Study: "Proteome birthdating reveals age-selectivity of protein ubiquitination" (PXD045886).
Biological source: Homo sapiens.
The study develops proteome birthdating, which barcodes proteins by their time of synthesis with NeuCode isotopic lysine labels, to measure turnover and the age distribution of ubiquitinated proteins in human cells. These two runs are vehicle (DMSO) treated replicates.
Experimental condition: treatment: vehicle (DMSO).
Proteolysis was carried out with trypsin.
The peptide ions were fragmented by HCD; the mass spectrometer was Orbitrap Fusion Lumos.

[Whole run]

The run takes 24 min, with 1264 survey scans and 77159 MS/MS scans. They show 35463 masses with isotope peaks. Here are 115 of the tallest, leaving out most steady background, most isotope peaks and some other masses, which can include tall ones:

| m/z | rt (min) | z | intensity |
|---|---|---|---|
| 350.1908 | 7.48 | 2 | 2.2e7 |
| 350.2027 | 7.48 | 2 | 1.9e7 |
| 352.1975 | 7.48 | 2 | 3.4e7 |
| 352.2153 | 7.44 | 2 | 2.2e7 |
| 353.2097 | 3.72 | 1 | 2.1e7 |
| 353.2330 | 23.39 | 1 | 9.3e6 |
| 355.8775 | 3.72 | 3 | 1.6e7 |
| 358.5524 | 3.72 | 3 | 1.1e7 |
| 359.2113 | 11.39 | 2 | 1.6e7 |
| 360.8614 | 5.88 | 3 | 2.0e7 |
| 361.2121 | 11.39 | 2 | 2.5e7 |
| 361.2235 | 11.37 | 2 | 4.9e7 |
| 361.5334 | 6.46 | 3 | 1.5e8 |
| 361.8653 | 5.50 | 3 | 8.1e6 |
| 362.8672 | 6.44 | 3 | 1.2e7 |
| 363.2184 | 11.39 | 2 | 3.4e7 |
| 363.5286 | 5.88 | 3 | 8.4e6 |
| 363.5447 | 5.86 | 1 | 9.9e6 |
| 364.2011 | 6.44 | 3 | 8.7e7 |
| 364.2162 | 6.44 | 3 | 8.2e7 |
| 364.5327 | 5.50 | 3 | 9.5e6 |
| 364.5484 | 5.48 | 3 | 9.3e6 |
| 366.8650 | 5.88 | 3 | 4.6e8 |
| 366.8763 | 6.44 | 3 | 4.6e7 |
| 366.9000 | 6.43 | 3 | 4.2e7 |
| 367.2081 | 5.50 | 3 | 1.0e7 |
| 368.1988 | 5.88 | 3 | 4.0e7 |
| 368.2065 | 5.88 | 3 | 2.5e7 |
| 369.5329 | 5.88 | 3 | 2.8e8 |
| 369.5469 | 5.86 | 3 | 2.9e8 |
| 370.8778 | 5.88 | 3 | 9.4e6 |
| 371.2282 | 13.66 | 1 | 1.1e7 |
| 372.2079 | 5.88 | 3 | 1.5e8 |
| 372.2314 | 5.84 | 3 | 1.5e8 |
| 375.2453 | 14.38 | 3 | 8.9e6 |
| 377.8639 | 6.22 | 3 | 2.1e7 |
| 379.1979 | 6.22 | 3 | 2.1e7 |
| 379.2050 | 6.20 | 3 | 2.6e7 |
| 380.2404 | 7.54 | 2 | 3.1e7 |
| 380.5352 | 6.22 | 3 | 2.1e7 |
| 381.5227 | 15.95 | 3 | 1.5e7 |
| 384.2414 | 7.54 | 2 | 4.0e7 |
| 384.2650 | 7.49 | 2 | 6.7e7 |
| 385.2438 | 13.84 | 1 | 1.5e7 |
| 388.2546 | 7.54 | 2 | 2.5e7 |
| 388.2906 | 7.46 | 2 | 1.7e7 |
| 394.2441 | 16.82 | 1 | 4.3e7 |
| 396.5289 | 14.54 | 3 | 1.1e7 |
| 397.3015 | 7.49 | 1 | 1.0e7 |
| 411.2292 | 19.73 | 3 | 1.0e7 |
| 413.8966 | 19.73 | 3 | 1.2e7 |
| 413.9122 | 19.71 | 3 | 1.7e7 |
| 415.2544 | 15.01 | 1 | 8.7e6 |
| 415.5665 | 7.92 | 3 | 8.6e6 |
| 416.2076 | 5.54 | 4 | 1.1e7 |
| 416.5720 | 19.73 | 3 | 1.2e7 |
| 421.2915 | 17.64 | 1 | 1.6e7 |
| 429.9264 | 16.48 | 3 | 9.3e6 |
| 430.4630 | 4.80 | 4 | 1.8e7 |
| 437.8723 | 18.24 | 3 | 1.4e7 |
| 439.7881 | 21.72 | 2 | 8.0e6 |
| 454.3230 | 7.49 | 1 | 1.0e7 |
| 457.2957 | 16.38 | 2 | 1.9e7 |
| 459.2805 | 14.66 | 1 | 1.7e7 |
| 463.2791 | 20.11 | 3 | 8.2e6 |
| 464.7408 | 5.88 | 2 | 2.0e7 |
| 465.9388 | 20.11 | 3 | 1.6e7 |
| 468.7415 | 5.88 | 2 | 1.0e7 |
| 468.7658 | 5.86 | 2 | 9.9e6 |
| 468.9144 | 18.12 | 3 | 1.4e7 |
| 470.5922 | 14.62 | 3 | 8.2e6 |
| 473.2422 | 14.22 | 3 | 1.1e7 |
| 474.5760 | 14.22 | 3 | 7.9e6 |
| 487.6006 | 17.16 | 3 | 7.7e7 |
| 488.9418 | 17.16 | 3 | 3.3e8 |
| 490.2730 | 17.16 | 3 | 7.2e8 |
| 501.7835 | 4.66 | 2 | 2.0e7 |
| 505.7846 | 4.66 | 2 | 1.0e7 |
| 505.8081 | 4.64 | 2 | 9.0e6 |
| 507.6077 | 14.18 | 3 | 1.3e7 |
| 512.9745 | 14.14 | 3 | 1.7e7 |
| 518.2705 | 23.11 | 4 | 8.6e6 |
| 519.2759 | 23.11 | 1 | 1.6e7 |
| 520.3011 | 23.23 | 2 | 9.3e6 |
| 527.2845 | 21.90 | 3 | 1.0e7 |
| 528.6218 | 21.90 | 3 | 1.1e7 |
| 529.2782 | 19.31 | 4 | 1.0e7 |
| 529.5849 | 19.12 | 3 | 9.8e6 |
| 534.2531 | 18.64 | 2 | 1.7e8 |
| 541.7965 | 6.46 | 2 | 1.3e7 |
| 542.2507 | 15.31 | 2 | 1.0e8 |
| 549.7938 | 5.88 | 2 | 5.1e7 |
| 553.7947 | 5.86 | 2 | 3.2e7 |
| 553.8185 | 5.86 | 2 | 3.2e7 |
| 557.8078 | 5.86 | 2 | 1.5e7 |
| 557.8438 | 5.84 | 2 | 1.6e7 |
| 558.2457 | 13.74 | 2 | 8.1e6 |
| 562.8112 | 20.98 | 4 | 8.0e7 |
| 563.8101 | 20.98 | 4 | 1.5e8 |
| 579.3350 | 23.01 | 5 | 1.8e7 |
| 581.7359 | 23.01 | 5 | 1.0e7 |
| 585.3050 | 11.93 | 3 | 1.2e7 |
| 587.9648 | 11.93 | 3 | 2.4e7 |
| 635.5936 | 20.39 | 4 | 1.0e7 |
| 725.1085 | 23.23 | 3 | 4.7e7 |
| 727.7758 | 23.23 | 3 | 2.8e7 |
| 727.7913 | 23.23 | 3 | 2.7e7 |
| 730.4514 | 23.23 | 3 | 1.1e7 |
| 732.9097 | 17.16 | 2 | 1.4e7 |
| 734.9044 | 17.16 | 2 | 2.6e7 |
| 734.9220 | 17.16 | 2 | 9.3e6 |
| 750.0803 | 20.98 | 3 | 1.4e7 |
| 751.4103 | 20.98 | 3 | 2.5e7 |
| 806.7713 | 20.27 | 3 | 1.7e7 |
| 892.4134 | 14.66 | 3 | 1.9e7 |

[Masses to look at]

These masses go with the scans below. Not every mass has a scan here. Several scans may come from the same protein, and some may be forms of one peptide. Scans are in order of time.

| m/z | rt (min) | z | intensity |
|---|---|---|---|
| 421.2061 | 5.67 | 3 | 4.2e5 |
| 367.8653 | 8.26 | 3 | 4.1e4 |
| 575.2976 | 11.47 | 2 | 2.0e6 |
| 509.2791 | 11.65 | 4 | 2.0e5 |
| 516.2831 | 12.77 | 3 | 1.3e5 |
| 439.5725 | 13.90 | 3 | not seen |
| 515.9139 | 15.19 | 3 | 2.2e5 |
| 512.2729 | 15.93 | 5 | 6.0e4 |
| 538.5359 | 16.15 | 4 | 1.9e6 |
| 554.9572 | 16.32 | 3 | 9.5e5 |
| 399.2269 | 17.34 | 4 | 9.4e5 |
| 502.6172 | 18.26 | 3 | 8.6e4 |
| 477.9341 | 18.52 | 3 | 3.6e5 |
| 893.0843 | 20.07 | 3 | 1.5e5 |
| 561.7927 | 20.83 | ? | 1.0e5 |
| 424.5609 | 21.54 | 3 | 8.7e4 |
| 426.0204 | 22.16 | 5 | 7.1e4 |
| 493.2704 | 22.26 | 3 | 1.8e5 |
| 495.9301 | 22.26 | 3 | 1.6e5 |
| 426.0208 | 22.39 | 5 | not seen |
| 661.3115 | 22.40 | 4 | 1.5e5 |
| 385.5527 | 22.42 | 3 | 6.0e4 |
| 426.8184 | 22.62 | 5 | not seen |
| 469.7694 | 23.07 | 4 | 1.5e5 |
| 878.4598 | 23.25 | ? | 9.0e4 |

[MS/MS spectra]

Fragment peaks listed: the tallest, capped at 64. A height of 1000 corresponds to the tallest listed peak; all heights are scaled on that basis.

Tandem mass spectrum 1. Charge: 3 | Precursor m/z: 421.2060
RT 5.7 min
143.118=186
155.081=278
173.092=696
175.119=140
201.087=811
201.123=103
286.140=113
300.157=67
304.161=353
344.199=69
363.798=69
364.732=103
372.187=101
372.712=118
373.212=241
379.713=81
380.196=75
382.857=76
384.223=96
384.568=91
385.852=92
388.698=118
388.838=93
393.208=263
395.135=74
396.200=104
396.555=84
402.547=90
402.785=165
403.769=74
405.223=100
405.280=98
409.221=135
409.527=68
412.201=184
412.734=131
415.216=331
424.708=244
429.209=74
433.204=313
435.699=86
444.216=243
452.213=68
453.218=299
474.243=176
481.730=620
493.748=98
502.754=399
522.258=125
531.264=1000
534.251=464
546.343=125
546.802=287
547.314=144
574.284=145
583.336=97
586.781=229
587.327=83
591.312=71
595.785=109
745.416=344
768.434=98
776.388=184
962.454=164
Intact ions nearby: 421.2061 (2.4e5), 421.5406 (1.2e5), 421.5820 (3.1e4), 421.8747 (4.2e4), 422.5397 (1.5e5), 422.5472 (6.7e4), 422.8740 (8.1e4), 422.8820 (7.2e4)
Matches:
1. AEVGEK[+114.0429]TEER	near certain
Peaks accounted for: 531.264 y8^2, 201.087 b2, 173.092 a2, 481.730 y7^2, 534.251 y4, 304.161 y2, 433.204 y3, 453.218 y6^2, 444.216 y6-18^2, 586.781 y9-18^2, 776.388 y5, 962.454 y7, 175.119 y1, 522.258 y8-18^2, 388.698 y5^2, 286.140 internal EVG, 595.785 y9^2, 372.187 internal EK[+114.0429], 429.209 internal GEK[+114.0429], 300.157 b3

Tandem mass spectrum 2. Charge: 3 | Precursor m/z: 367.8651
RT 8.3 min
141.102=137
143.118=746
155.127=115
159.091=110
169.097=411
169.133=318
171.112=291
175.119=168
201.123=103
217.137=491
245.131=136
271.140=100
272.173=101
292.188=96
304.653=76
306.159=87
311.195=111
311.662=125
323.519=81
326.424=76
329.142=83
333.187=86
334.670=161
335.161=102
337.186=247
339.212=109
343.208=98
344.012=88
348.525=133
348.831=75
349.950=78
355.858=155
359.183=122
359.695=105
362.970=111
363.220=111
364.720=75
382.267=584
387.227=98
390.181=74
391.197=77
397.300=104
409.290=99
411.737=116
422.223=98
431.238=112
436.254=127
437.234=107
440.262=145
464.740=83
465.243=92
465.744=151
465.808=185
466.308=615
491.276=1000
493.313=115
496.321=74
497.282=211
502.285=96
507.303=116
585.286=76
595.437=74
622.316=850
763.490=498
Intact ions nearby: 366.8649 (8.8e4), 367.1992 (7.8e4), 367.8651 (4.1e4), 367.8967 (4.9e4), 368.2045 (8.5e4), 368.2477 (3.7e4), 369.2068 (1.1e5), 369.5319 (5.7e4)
Matches:
1. SQFK[+114.0429]GPAPR	very likely
Peaks accounted for: 497.282 y5, 175.119 y1, 440.262 y4, 272.173 y2, 343.208 y3

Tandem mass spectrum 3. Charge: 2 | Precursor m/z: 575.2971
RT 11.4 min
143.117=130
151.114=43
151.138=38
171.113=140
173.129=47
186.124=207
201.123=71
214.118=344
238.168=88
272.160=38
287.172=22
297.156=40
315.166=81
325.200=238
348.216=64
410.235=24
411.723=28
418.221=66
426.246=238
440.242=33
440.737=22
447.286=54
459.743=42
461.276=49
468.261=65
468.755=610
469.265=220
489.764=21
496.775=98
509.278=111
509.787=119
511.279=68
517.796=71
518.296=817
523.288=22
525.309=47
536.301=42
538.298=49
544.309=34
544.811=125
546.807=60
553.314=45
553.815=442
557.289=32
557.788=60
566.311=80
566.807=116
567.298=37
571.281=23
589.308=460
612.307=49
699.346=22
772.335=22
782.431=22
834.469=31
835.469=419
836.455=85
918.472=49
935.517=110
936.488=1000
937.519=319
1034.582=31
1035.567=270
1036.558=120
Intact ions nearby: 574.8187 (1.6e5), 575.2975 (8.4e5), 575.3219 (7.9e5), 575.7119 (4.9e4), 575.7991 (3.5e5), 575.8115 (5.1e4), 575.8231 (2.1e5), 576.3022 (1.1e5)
Matches: no confident match

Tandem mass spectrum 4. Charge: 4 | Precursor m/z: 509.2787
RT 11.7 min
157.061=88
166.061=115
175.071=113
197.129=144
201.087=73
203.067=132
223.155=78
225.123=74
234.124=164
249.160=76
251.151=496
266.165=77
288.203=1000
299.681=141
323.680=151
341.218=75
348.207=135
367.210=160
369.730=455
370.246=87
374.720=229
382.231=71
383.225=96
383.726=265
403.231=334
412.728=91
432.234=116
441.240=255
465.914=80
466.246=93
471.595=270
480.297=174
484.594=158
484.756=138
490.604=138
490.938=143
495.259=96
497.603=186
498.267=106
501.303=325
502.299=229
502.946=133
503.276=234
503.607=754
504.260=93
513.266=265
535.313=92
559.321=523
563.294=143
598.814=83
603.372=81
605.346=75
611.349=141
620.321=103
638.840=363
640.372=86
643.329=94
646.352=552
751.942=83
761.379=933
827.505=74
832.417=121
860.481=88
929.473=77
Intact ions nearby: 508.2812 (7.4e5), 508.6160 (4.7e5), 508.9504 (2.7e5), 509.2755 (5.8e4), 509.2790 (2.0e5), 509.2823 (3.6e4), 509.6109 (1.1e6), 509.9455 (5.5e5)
Matches: no peptide assigned

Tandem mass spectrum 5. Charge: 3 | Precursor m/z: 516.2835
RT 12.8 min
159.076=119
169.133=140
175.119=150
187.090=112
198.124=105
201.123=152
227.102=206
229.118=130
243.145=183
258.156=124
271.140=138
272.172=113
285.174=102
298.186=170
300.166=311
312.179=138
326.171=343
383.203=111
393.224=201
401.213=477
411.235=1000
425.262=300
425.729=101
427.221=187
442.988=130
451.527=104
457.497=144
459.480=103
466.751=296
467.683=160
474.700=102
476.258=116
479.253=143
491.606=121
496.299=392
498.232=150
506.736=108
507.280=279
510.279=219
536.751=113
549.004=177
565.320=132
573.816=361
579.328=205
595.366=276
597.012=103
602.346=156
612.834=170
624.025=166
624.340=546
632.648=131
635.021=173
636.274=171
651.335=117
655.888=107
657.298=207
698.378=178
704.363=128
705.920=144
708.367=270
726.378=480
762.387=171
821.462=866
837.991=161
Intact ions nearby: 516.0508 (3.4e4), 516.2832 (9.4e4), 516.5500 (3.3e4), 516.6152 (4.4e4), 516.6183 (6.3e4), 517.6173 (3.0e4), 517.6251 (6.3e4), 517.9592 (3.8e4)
Matches:
1. GK[+114.0429]TPVEPEVAIHR	near certain
Peaks accounted for: 411.235 y7^2, 821.462 y7, 624.340 y11^2, 726.378 b6, 401.213 b3, 496.299 y4, 573.816 y10^2, 326.171 internal PVE, 300.166 b2, 425.262 y3, 466.751 y8-18^2, 595.366 y5, 708.367 b6-18, 510.279 precursor-18^3, 227.102 internal EP, 579.328 b5-18, 427.221 internal TPVE, 698.378 a6, 298.186 y5^2, 201.123 internal VE-28, 175.119 y1, 312.179 y2, 229.118 internal VE, 651.335 internal PVEPEV, 272.172 a2, 383.203 b3-18

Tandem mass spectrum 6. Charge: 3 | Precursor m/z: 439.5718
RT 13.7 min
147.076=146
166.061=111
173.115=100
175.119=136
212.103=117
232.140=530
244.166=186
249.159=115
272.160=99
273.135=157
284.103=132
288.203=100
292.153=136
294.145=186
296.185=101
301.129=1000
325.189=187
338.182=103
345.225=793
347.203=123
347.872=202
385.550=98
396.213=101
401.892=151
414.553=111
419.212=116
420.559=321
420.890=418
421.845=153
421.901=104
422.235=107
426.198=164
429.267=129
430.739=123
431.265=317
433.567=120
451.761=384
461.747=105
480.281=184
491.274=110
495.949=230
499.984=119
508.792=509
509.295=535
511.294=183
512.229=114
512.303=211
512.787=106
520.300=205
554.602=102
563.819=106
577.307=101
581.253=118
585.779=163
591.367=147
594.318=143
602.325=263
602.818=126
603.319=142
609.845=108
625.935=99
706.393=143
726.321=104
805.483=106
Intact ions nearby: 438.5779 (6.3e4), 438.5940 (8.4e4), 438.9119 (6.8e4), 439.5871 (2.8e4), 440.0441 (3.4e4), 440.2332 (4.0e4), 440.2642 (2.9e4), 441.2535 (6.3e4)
Matches: not identified

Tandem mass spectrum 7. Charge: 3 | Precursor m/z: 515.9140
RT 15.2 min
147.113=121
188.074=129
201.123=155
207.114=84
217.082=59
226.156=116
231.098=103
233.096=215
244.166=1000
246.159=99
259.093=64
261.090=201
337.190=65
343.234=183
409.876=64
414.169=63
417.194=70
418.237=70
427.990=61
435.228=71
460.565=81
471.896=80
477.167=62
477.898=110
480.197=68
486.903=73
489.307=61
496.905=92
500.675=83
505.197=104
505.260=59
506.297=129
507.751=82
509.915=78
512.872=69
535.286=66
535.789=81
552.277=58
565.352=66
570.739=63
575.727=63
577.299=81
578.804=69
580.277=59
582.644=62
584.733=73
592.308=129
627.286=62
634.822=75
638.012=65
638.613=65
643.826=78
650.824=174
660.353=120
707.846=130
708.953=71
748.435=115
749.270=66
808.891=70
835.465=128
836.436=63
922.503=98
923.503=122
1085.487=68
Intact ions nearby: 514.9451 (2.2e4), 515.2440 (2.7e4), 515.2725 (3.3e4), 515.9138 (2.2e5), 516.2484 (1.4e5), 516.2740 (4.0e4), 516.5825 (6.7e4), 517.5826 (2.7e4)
Matches:
1. MEESFSSK[+114.0429]YVPK	near certain
Peaks accounted for: 244.166 y2, 233.096 a2, 261.090 b2, 343.234 y3, 707.846 y11^2, 592.308 internal SK[+114.0429]YV, 506.297 y4, 835.465 y6, 147.113 y1, 226.156 y2-18, 748.435 y5, 231.098 internal EE-28, 922.503 y7, 535.789 y8^2 M+1, 509.915 precursor-18^3, 418.237 y6^2, 578.804 y9^2, 535.286 y8^2, 259.093 internal EE, 477.167 b4, 217.082 internal ES, 580.277 internal SSK[+114.0429]Y

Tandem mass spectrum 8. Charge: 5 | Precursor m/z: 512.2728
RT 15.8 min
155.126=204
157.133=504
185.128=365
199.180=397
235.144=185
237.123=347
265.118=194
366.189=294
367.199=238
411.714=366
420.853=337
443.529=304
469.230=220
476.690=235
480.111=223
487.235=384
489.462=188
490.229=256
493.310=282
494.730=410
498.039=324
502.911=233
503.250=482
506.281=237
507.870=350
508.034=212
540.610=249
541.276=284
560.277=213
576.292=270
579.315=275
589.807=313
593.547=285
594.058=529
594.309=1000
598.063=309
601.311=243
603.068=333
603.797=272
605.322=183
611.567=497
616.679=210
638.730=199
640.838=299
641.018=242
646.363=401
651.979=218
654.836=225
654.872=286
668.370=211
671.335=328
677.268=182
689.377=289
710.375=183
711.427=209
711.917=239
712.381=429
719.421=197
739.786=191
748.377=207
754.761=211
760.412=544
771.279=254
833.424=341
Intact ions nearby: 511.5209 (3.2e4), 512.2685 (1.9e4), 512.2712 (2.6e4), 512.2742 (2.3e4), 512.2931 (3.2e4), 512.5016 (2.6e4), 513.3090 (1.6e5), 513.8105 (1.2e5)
Matches: not identified

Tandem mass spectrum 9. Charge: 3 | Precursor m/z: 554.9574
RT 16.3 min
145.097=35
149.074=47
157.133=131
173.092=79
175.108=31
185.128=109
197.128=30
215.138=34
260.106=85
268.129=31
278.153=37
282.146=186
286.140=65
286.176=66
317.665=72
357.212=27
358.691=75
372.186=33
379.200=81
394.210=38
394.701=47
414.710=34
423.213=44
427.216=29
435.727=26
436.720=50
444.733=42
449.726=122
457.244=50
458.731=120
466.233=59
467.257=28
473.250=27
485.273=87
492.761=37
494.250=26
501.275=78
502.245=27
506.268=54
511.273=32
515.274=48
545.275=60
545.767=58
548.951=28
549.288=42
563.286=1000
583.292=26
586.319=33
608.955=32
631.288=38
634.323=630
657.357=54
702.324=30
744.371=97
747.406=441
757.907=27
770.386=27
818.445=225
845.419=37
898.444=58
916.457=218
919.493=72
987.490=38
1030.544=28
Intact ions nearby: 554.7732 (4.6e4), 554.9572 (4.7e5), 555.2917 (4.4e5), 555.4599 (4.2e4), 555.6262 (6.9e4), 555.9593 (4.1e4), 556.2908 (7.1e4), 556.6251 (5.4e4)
Matches:
1. MQK[+114.0429]EITALAPSTMK	near certain
Peaks accounted for: 563.286 y5, 634.323 y6, 747.406 y7, 818.445 y8, 916.457 b7, 282.146 y5^2, 157.133 internal AL-28, 449.726 b7-18^2, 458.731 b7^2, 185.128 internal AL, 744.371 b5, 485.273 internal K[+114.0429]EI, 260.106 b2, 379.200 y3, 173.092 internal TA, 919.493 y9, 317.665 y6^2, 286.176 internal ITA, 286.140 internal PST, 545.275 y5-18, 466.233 y4, 898.444 b7-18, 506.268 b8-18^2, 515.274 b8^2, 423.213 b6^2, 549.288 precursor-18^3 M+1, 631.288 b4, 845.419 b6, 278.153 y2, 145.097 internal TA-28, 215.138 internal IT, 586.319 internal K[+114.0429]EIT, 372.186 internal K[+114.0429]E, 511.273 y13^3, 268.129 internal PST-18, 197.128 internal IT-18, 548.951 precursor-18^3, 357.212 internal TALA, 502.245 b3

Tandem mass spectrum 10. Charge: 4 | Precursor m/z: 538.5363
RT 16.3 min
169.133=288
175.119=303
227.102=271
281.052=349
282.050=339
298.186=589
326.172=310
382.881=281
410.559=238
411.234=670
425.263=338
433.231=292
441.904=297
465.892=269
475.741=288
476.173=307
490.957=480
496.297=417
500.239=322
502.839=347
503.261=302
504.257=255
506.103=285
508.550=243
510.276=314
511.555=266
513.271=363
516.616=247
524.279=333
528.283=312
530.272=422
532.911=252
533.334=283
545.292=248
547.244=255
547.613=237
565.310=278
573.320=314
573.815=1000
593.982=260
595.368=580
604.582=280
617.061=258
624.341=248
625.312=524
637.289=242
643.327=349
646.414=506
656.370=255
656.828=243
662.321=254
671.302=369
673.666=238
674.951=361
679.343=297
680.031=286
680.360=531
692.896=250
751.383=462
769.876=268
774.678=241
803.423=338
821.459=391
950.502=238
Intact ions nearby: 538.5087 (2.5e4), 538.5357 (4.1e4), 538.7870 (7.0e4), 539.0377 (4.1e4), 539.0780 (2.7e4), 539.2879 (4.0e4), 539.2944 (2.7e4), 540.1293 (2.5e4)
Against scan 5, this peptide measures about 604.29 Da heavier. Shared peaks include that scan's y3, y4, y5, y5^2, y7, y7^2, y10^2 and y11^2.
Matches:
1. [+42.0106]-AFK[+114.0429]DTGKTPVEPEVAIHR	likely
2. [+42.0106]-AFKDTGK[+114.0429]TPVEPEVAIHR	long shot
Fragments explained for the leading candidate: 573.815 y10^2, 411.234 y7^2, 298.186 y5^2, 595.368 y5, 680.360 y17^3 M+1, 496.297 y4, 821.459 y7, 425.263 y3, 510.276 y17^4, 326.172 internal PVE, 175.119 y1, 503.261 b3, 680.031 y17^3, 382.881 y10^3, 565.310 y10-17^2, 769.876 b13-18^2, 624.341 y11^2, 656.828 b11-18^2, 950.502 y8

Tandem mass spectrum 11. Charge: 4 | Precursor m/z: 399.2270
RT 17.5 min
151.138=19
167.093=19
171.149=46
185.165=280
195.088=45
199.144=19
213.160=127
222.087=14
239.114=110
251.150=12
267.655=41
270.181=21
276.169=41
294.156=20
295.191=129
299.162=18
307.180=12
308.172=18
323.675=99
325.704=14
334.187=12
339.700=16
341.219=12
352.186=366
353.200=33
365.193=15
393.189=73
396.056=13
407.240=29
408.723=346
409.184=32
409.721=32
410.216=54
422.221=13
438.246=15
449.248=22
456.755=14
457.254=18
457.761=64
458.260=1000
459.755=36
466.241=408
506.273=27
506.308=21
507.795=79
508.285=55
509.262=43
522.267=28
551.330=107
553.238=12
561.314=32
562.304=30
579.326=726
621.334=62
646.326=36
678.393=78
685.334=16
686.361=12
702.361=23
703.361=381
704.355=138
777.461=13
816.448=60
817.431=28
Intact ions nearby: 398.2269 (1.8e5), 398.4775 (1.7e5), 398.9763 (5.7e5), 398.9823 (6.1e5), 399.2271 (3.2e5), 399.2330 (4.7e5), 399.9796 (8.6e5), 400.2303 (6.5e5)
Matches: unassigned

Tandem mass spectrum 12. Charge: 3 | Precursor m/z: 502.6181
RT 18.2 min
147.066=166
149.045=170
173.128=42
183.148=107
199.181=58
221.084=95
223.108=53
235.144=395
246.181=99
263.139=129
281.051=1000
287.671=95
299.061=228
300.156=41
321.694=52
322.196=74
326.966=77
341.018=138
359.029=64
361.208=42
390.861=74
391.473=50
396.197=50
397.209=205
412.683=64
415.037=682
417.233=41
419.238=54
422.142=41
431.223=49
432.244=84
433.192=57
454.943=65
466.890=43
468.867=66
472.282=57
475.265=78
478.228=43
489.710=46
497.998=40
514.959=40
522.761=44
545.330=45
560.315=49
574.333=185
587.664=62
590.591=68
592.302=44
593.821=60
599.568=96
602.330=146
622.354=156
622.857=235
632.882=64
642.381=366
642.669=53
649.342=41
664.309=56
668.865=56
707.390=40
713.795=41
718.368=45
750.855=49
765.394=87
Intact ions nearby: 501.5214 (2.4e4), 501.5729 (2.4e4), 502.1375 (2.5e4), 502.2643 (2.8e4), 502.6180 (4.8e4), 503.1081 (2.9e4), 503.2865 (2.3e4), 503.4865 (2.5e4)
Matches:
1. YVPK[+114.0429]YVPLADVK	near certain
Peaks accounted for: 235.144 a2, 642.381 y6, 622.857 y10^2 M+1, 397.209 internal PLAD, 574.333 a4, 622.354 y10^2, 602.330 b4, 263.139 b2, 246.181 y2, 765.394 b5, 432.244 y4, 321.694 y6^2, 545.330 y5, 361.208 y3, 300.156 internal LAD

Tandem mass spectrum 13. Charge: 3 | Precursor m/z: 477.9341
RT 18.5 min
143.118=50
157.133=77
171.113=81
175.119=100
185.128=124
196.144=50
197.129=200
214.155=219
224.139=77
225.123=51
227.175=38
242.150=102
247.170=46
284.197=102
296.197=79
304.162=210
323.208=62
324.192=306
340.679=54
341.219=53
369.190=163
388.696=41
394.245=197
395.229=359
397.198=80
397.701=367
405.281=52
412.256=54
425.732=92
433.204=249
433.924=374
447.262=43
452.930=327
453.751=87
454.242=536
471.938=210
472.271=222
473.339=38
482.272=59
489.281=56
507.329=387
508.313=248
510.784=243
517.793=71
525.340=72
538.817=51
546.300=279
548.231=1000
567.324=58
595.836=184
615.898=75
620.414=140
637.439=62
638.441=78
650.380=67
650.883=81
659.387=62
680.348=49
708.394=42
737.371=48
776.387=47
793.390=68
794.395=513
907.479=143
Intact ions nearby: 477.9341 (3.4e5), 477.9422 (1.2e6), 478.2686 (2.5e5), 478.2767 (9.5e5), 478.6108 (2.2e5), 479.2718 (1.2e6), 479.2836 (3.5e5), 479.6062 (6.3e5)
Matches: not identified

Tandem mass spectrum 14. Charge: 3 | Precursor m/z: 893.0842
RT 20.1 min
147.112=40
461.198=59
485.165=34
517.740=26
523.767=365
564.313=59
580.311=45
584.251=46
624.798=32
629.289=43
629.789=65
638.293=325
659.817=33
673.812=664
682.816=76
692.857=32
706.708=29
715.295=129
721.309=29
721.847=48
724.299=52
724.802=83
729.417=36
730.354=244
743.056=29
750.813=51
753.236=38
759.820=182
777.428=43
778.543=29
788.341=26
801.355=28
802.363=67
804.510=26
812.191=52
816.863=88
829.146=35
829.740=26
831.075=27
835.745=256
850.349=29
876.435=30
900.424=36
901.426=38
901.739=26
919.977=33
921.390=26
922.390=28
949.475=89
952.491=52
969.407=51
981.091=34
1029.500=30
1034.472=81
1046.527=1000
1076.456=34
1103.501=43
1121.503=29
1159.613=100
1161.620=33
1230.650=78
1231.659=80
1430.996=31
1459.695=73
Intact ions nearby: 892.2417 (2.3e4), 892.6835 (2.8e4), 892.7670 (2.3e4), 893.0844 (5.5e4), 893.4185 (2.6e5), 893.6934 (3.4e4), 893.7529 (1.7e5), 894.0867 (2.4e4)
Matches: unassigned

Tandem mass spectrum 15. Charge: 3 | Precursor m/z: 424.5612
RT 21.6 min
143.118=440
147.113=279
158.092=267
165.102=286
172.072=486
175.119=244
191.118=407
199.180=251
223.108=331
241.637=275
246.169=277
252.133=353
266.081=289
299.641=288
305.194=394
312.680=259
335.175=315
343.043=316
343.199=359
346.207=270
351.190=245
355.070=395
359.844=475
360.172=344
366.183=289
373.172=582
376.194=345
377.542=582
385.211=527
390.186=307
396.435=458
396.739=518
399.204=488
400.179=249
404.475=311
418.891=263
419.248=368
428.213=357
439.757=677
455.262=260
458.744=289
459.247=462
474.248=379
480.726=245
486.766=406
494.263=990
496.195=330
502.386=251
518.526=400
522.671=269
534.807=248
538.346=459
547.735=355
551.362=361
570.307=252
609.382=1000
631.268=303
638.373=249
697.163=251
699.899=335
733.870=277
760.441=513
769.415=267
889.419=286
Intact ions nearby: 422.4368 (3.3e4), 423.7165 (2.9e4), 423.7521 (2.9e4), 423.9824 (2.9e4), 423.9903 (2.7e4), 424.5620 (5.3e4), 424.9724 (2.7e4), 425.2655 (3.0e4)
Matches:
1. NGLAFC[+57.0215]AILHR	near certain
Peaks accounted for: 609.382 y5, 494.263 y8^2, 385.211 y6^2, 172.072 b2, 538.346 y4, 305.194 y5^2, 458.744 y7^2, 158.092 y1-17, 769.415 y6, 175.119 y1

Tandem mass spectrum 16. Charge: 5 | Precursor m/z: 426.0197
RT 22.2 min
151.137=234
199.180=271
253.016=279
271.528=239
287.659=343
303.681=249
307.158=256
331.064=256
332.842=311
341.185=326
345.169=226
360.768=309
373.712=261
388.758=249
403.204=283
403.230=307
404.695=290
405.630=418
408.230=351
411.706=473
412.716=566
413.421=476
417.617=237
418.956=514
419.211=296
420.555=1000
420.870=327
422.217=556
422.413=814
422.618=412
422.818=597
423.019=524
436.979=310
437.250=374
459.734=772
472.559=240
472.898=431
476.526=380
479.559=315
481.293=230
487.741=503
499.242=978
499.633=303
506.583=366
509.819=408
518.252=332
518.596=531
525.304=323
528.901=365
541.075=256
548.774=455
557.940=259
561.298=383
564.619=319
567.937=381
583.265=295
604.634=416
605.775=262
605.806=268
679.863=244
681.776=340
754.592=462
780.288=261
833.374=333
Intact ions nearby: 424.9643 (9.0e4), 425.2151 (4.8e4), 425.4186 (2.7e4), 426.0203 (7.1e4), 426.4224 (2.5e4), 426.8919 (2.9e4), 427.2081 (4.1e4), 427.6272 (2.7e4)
Matches: none found

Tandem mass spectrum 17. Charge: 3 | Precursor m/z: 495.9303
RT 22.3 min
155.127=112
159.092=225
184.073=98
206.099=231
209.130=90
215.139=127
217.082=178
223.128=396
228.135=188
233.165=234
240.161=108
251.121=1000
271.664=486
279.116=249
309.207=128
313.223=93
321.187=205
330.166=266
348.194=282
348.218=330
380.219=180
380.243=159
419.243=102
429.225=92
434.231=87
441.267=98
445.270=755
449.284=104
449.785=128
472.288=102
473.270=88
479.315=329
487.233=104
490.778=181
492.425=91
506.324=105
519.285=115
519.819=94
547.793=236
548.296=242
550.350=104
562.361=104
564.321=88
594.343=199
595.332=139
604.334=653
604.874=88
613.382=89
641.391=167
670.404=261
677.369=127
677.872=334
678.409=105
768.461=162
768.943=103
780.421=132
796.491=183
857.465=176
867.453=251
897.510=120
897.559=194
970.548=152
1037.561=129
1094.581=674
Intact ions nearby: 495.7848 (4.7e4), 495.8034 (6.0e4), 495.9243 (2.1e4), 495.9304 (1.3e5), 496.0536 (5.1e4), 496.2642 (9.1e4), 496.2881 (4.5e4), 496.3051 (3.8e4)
Matches:
1. MFIGGLSWDTSK[+8.0142]K[+8.0142]	near certain
Peaks accounted for: 251.121 a2, 1094.581 y10, 604.334 y11^2, 677.872 y12^2, 479.315 y4, 867.453 y7, 279.116 b2, 548.296 y10^2 M+1, 547.793 y10^2, 159.092 Imm-W, 594.343 y5, 228.135 internal IGG, 490.778 y8^2, 595.332 y11-18^2, 780.421 y6, 1037.561 y9, 519.285 y9^2, 155.127 y1, 240.161 y4^2, 434.231 y7^2

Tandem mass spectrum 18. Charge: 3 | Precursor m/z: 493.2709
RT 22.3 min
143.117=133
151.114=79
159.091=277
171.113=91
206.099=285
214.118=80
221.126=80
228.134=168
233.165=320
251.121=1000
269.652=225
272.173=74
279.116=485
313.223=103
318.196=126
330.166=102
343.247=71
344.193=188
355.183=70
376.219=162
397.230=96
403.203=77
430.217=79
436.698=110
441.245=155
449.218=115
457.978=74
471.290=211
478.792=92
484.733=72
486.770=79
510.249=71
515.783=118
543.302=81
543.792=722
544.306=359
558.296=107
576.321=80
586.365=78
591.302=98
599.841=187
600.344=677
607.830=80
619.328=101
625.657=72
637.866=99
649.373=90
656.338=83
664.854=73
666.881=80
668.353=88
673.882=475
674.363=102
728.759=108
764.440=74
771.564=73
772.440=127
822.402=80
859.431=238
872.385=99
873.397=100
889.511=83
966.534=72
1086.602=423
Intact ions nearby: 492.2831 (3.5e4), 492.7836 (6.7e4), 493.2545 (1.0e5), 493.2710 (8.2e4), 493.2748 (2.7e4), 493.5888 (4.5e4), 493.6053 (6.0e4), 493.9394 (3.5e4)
Against scan 17, this peptide measures about 7.98 Da lighter. The peaks in common include that scan's b2. Moved by the same mass, divided by the ion's charge: scan 17's y5 to 586.365, y6 to 772.440, y10 to 1086.602, y11^2 to 600.344, y12^2 to 673.882.
Matches:
1. MFIGGLSWDTSK[+4.0251]K[+4.0251]	near certain
Peaks accounted for: 251.121 a2, 600.344 y11^2, 279.116 b2, 673.882 y12^2, 1086.602 y10, 159.091 Imm-W, 228.134 internal IGG, 772.440 y6, 449.218 b4, 619.328 b6, 586.365 y5

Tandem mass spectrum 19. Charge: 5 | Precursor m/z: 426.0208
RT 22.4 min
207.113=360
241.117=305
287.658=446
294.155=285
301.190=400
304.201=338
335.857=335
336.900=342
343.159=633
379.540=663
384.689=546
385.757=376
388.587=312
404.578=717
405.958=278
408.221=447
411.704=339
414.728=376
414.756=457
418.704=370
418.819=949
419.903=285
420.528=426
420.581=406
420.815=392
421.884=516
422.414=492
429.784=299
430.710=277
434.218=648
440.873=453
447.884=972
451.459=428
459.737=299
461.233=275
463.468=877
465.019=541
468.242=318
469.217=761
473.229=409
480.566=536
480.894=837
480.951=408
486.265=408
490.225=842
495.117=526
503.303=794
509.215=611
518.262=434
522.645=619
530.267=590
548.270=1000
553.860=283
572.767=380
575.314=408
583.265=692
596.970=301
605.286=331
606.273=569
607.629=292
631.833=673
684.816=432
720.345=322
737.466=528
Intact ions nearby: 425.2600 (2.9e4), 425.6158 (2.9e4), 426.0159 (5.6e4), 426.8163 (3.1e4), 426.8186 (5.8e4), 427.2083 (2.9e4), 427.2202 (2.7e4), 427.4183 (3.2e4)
Matches: unknown

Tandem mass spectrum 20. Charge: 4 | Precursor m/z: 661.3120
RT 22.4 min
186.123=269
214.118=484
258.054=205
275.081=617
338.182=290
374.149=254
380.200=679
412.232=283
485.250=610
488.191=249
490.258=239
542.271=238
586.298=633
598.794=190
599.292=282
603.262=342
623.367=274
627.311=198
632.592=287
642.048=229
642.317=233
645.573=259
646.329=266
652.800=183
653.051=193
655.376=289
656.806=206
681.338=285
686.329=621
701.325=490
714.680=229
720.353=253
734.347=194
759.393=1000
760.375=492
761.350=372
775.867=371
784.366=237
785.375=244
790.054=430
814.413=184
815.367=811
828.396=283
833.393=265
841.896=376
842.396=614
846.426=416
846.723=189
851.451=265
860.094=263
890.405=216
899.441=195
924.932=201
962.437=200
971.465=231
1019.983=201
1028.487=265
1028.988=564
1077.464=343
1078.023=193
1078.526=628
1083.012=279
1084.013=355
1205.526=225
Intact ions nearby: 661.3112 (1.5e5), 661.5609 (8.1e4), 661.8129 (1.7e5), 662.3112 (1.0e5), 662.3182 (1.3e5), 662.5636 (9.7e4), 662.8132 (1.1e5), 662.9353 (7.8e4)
Matches:
1. NC[+57.0215]NVVPHFNK[+114.0429]IQDFNDTFYR	near certain
Peaks accounted for: 815.367 y6, 586.298 y4, 275.081 b2, 485.250 y3, 1028.988 y15^2 M+1, 701.325 y5, 790.054 y18^3, 1077.464 y8, 603.262 y9^2, 338.182 y2, 851.451 internal PHFNK[+114.0429]I, 1028.487 y15^2, 374.149 internal C[+57.0215]NV, 488.191 b4, 1205.526 y9, 656.806 precursor-18^4, 258.054 b2-17, 962.437 y7, 1078.023 y16^2

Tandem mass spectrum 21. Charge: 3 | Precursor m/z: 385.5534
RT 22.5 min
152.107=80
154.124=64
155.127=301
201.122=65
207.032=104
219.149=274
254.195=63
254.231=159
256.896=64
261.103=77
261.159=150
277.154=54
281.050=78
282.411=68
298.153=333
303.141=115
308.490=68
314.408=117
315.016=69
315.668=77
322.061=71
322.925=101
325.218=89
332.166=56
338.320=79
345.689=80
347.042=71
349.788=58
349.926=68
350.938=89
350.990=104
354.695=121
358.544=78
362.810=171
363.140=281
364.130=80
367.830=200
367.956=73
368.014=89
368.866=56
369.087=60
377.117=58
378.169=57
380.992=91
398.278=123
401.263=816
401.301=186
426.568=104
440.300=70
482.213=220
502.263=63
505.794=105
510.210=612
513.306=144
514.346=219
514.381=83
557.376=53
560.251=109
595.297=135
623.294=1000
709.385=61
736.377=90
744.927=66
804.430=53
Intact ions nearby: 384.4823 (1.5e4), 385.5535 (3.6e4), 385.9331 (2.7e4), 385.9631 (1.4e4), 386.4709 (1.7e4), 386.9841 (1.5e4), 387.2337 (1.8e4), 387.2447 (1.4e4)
Matches:
1. ENHFLIFVK[+8.0142]	near certain
Peaks accounted for: 623.294 b5-18, 401.263 y3, 510.210 b4-18, 155.127 y1, 363.140 b3-18, 514.346 y4, 261.159 internal FL, 513.306 y8^2, 736.377 b6-18, 364.130 b3-17, 254.195 y2

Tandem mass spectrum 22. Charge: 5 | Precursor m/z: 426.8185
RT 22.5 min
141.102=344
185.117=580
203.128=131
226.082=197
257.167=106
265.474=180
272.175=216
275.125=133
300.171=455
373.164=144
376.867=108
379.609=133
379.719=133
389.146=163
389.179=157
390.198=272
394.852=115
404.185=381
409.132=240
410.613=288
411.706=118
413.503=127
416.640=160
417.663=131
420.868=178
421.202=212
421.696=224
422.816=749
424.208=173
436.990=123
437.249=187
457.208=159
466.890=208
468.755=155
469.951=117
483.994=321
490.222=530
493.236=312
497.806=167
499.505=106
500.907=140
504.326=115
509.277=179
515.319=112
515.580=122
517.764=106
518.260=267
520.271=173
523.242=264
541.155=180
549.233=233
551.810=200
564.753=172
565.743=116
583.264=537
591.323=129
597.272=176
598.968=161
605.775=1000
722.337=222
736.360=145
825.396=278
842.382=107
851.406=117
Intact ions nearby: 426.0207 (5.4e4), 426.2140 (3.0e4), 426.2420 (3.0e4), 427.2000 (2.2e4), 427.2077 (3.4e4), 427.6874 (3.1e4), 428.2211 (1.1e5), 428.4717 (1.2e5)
Matches: none found

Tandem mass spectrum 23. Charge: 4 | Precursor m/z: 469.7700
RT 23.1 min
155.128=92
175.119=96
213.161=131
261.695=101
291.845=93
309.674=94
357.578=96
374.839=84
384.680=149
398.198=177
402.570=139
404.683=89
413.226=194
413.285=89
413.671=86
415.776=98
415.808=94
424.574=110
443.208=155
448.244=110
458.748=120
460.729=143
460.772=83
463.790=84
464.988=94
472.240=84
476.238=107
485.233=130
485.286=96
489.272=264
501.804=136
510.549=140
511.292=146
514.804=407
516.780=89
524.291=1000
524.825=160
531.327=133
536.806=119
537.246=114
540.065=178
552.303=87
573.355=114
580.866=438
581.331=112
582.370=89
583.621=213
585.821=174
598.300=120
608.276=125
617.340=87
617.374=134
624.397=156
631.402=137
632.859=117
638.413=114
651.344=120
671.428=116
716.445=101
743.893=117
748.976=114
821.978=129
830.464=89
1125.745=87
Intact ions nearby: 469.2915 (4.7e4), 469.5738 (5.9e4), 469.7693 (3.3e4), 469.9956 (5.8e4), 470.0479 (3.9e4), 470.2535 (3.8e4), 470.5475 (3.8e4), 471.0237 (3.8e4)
Matches: no confident match

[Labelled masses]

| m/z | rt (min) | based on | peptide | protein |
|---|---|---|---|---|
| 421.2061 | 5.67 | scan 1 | AEVGEK[+114.0429]TEER | TMPO |
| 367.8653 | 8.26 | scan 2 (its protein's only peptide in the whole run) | SQFK[+114.0429]GPAPR | ARPC3 (rests on one peptide) |
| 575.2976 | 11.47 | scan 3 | not assigned | - |
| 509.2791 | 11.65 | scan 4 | not assigned | - |
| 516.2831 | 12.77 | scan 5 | GK[+114.0429]TPVEPEVAIHR | RPS20 |
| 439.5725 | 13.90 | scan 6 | not assigned | - |
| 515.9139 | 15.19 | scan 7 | MEESFSSK[+114.0429]YVPK | TMPO |
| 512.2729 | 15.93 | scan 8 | not assigned | - |
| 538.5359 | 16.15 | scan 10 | [+42.0106]-AFK[+114.0429]DTGKTPVEPEVAIHR (site uncertain) | RPS20 |
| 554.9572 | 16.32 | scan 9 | MQK[+114.0429]EITALAPSTMK | ACTG1 (or a close relative) |
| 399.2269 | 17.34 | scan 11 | not assigned | - |
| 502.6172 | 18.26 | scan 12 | YVPK[+114.0429]YVPLADVK | TMPO |
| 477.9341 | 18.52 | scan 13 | not assigned | - |
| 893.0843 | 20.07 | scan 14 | not assigned | - |
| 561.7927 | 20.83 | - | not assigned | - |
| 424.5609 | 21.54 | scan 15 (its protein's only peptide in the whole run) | NGLAFC[+57.0215]AILHR | EHBP1L1 (rests on one peptide) |
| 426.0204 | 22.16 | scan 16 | not assigned | - |
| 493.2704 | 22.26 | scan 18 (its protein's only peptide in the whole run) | MFIGGLSWDTSK[+4.0251]K[+4.0251] | HNRNPDL (rests on one peptide) |
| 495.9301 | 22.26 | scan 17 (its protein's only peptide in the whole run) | MFIGGLSWDTSK[+8.0142]K[+8.0142] | HNRNPDL (rests on one peptide) |
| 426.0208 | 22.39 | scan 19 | not assigned | - |
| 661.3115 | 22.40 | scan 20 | NC[+57.0215]NVVPHFNK[+114.0429]IQDFNDTFYR | UBA3 |
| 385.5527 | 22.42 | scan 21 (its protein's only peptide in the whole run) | ENHFLIFVK[+8.0142] | SLFN5 (rests on one peptide) |
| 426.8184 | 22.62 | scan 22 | not assigned | - |
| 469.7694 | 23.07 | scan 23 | not assigned | - |
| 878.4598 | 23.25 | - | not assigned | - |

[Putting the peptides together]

- Scans 1, 7 and 12: 3 peptides of Lamina-associated polypeptide 2, isoforms beta/gamma (TMPO, P42167). These scans cover residues 329-338 and 382-401 of its 454 residues.
- Scans 5 and 10: 2 peptides of Small ribosomal subunit protein uS10 (RPS20, P60866). These scans cover residues 2-19 of its 119 residues.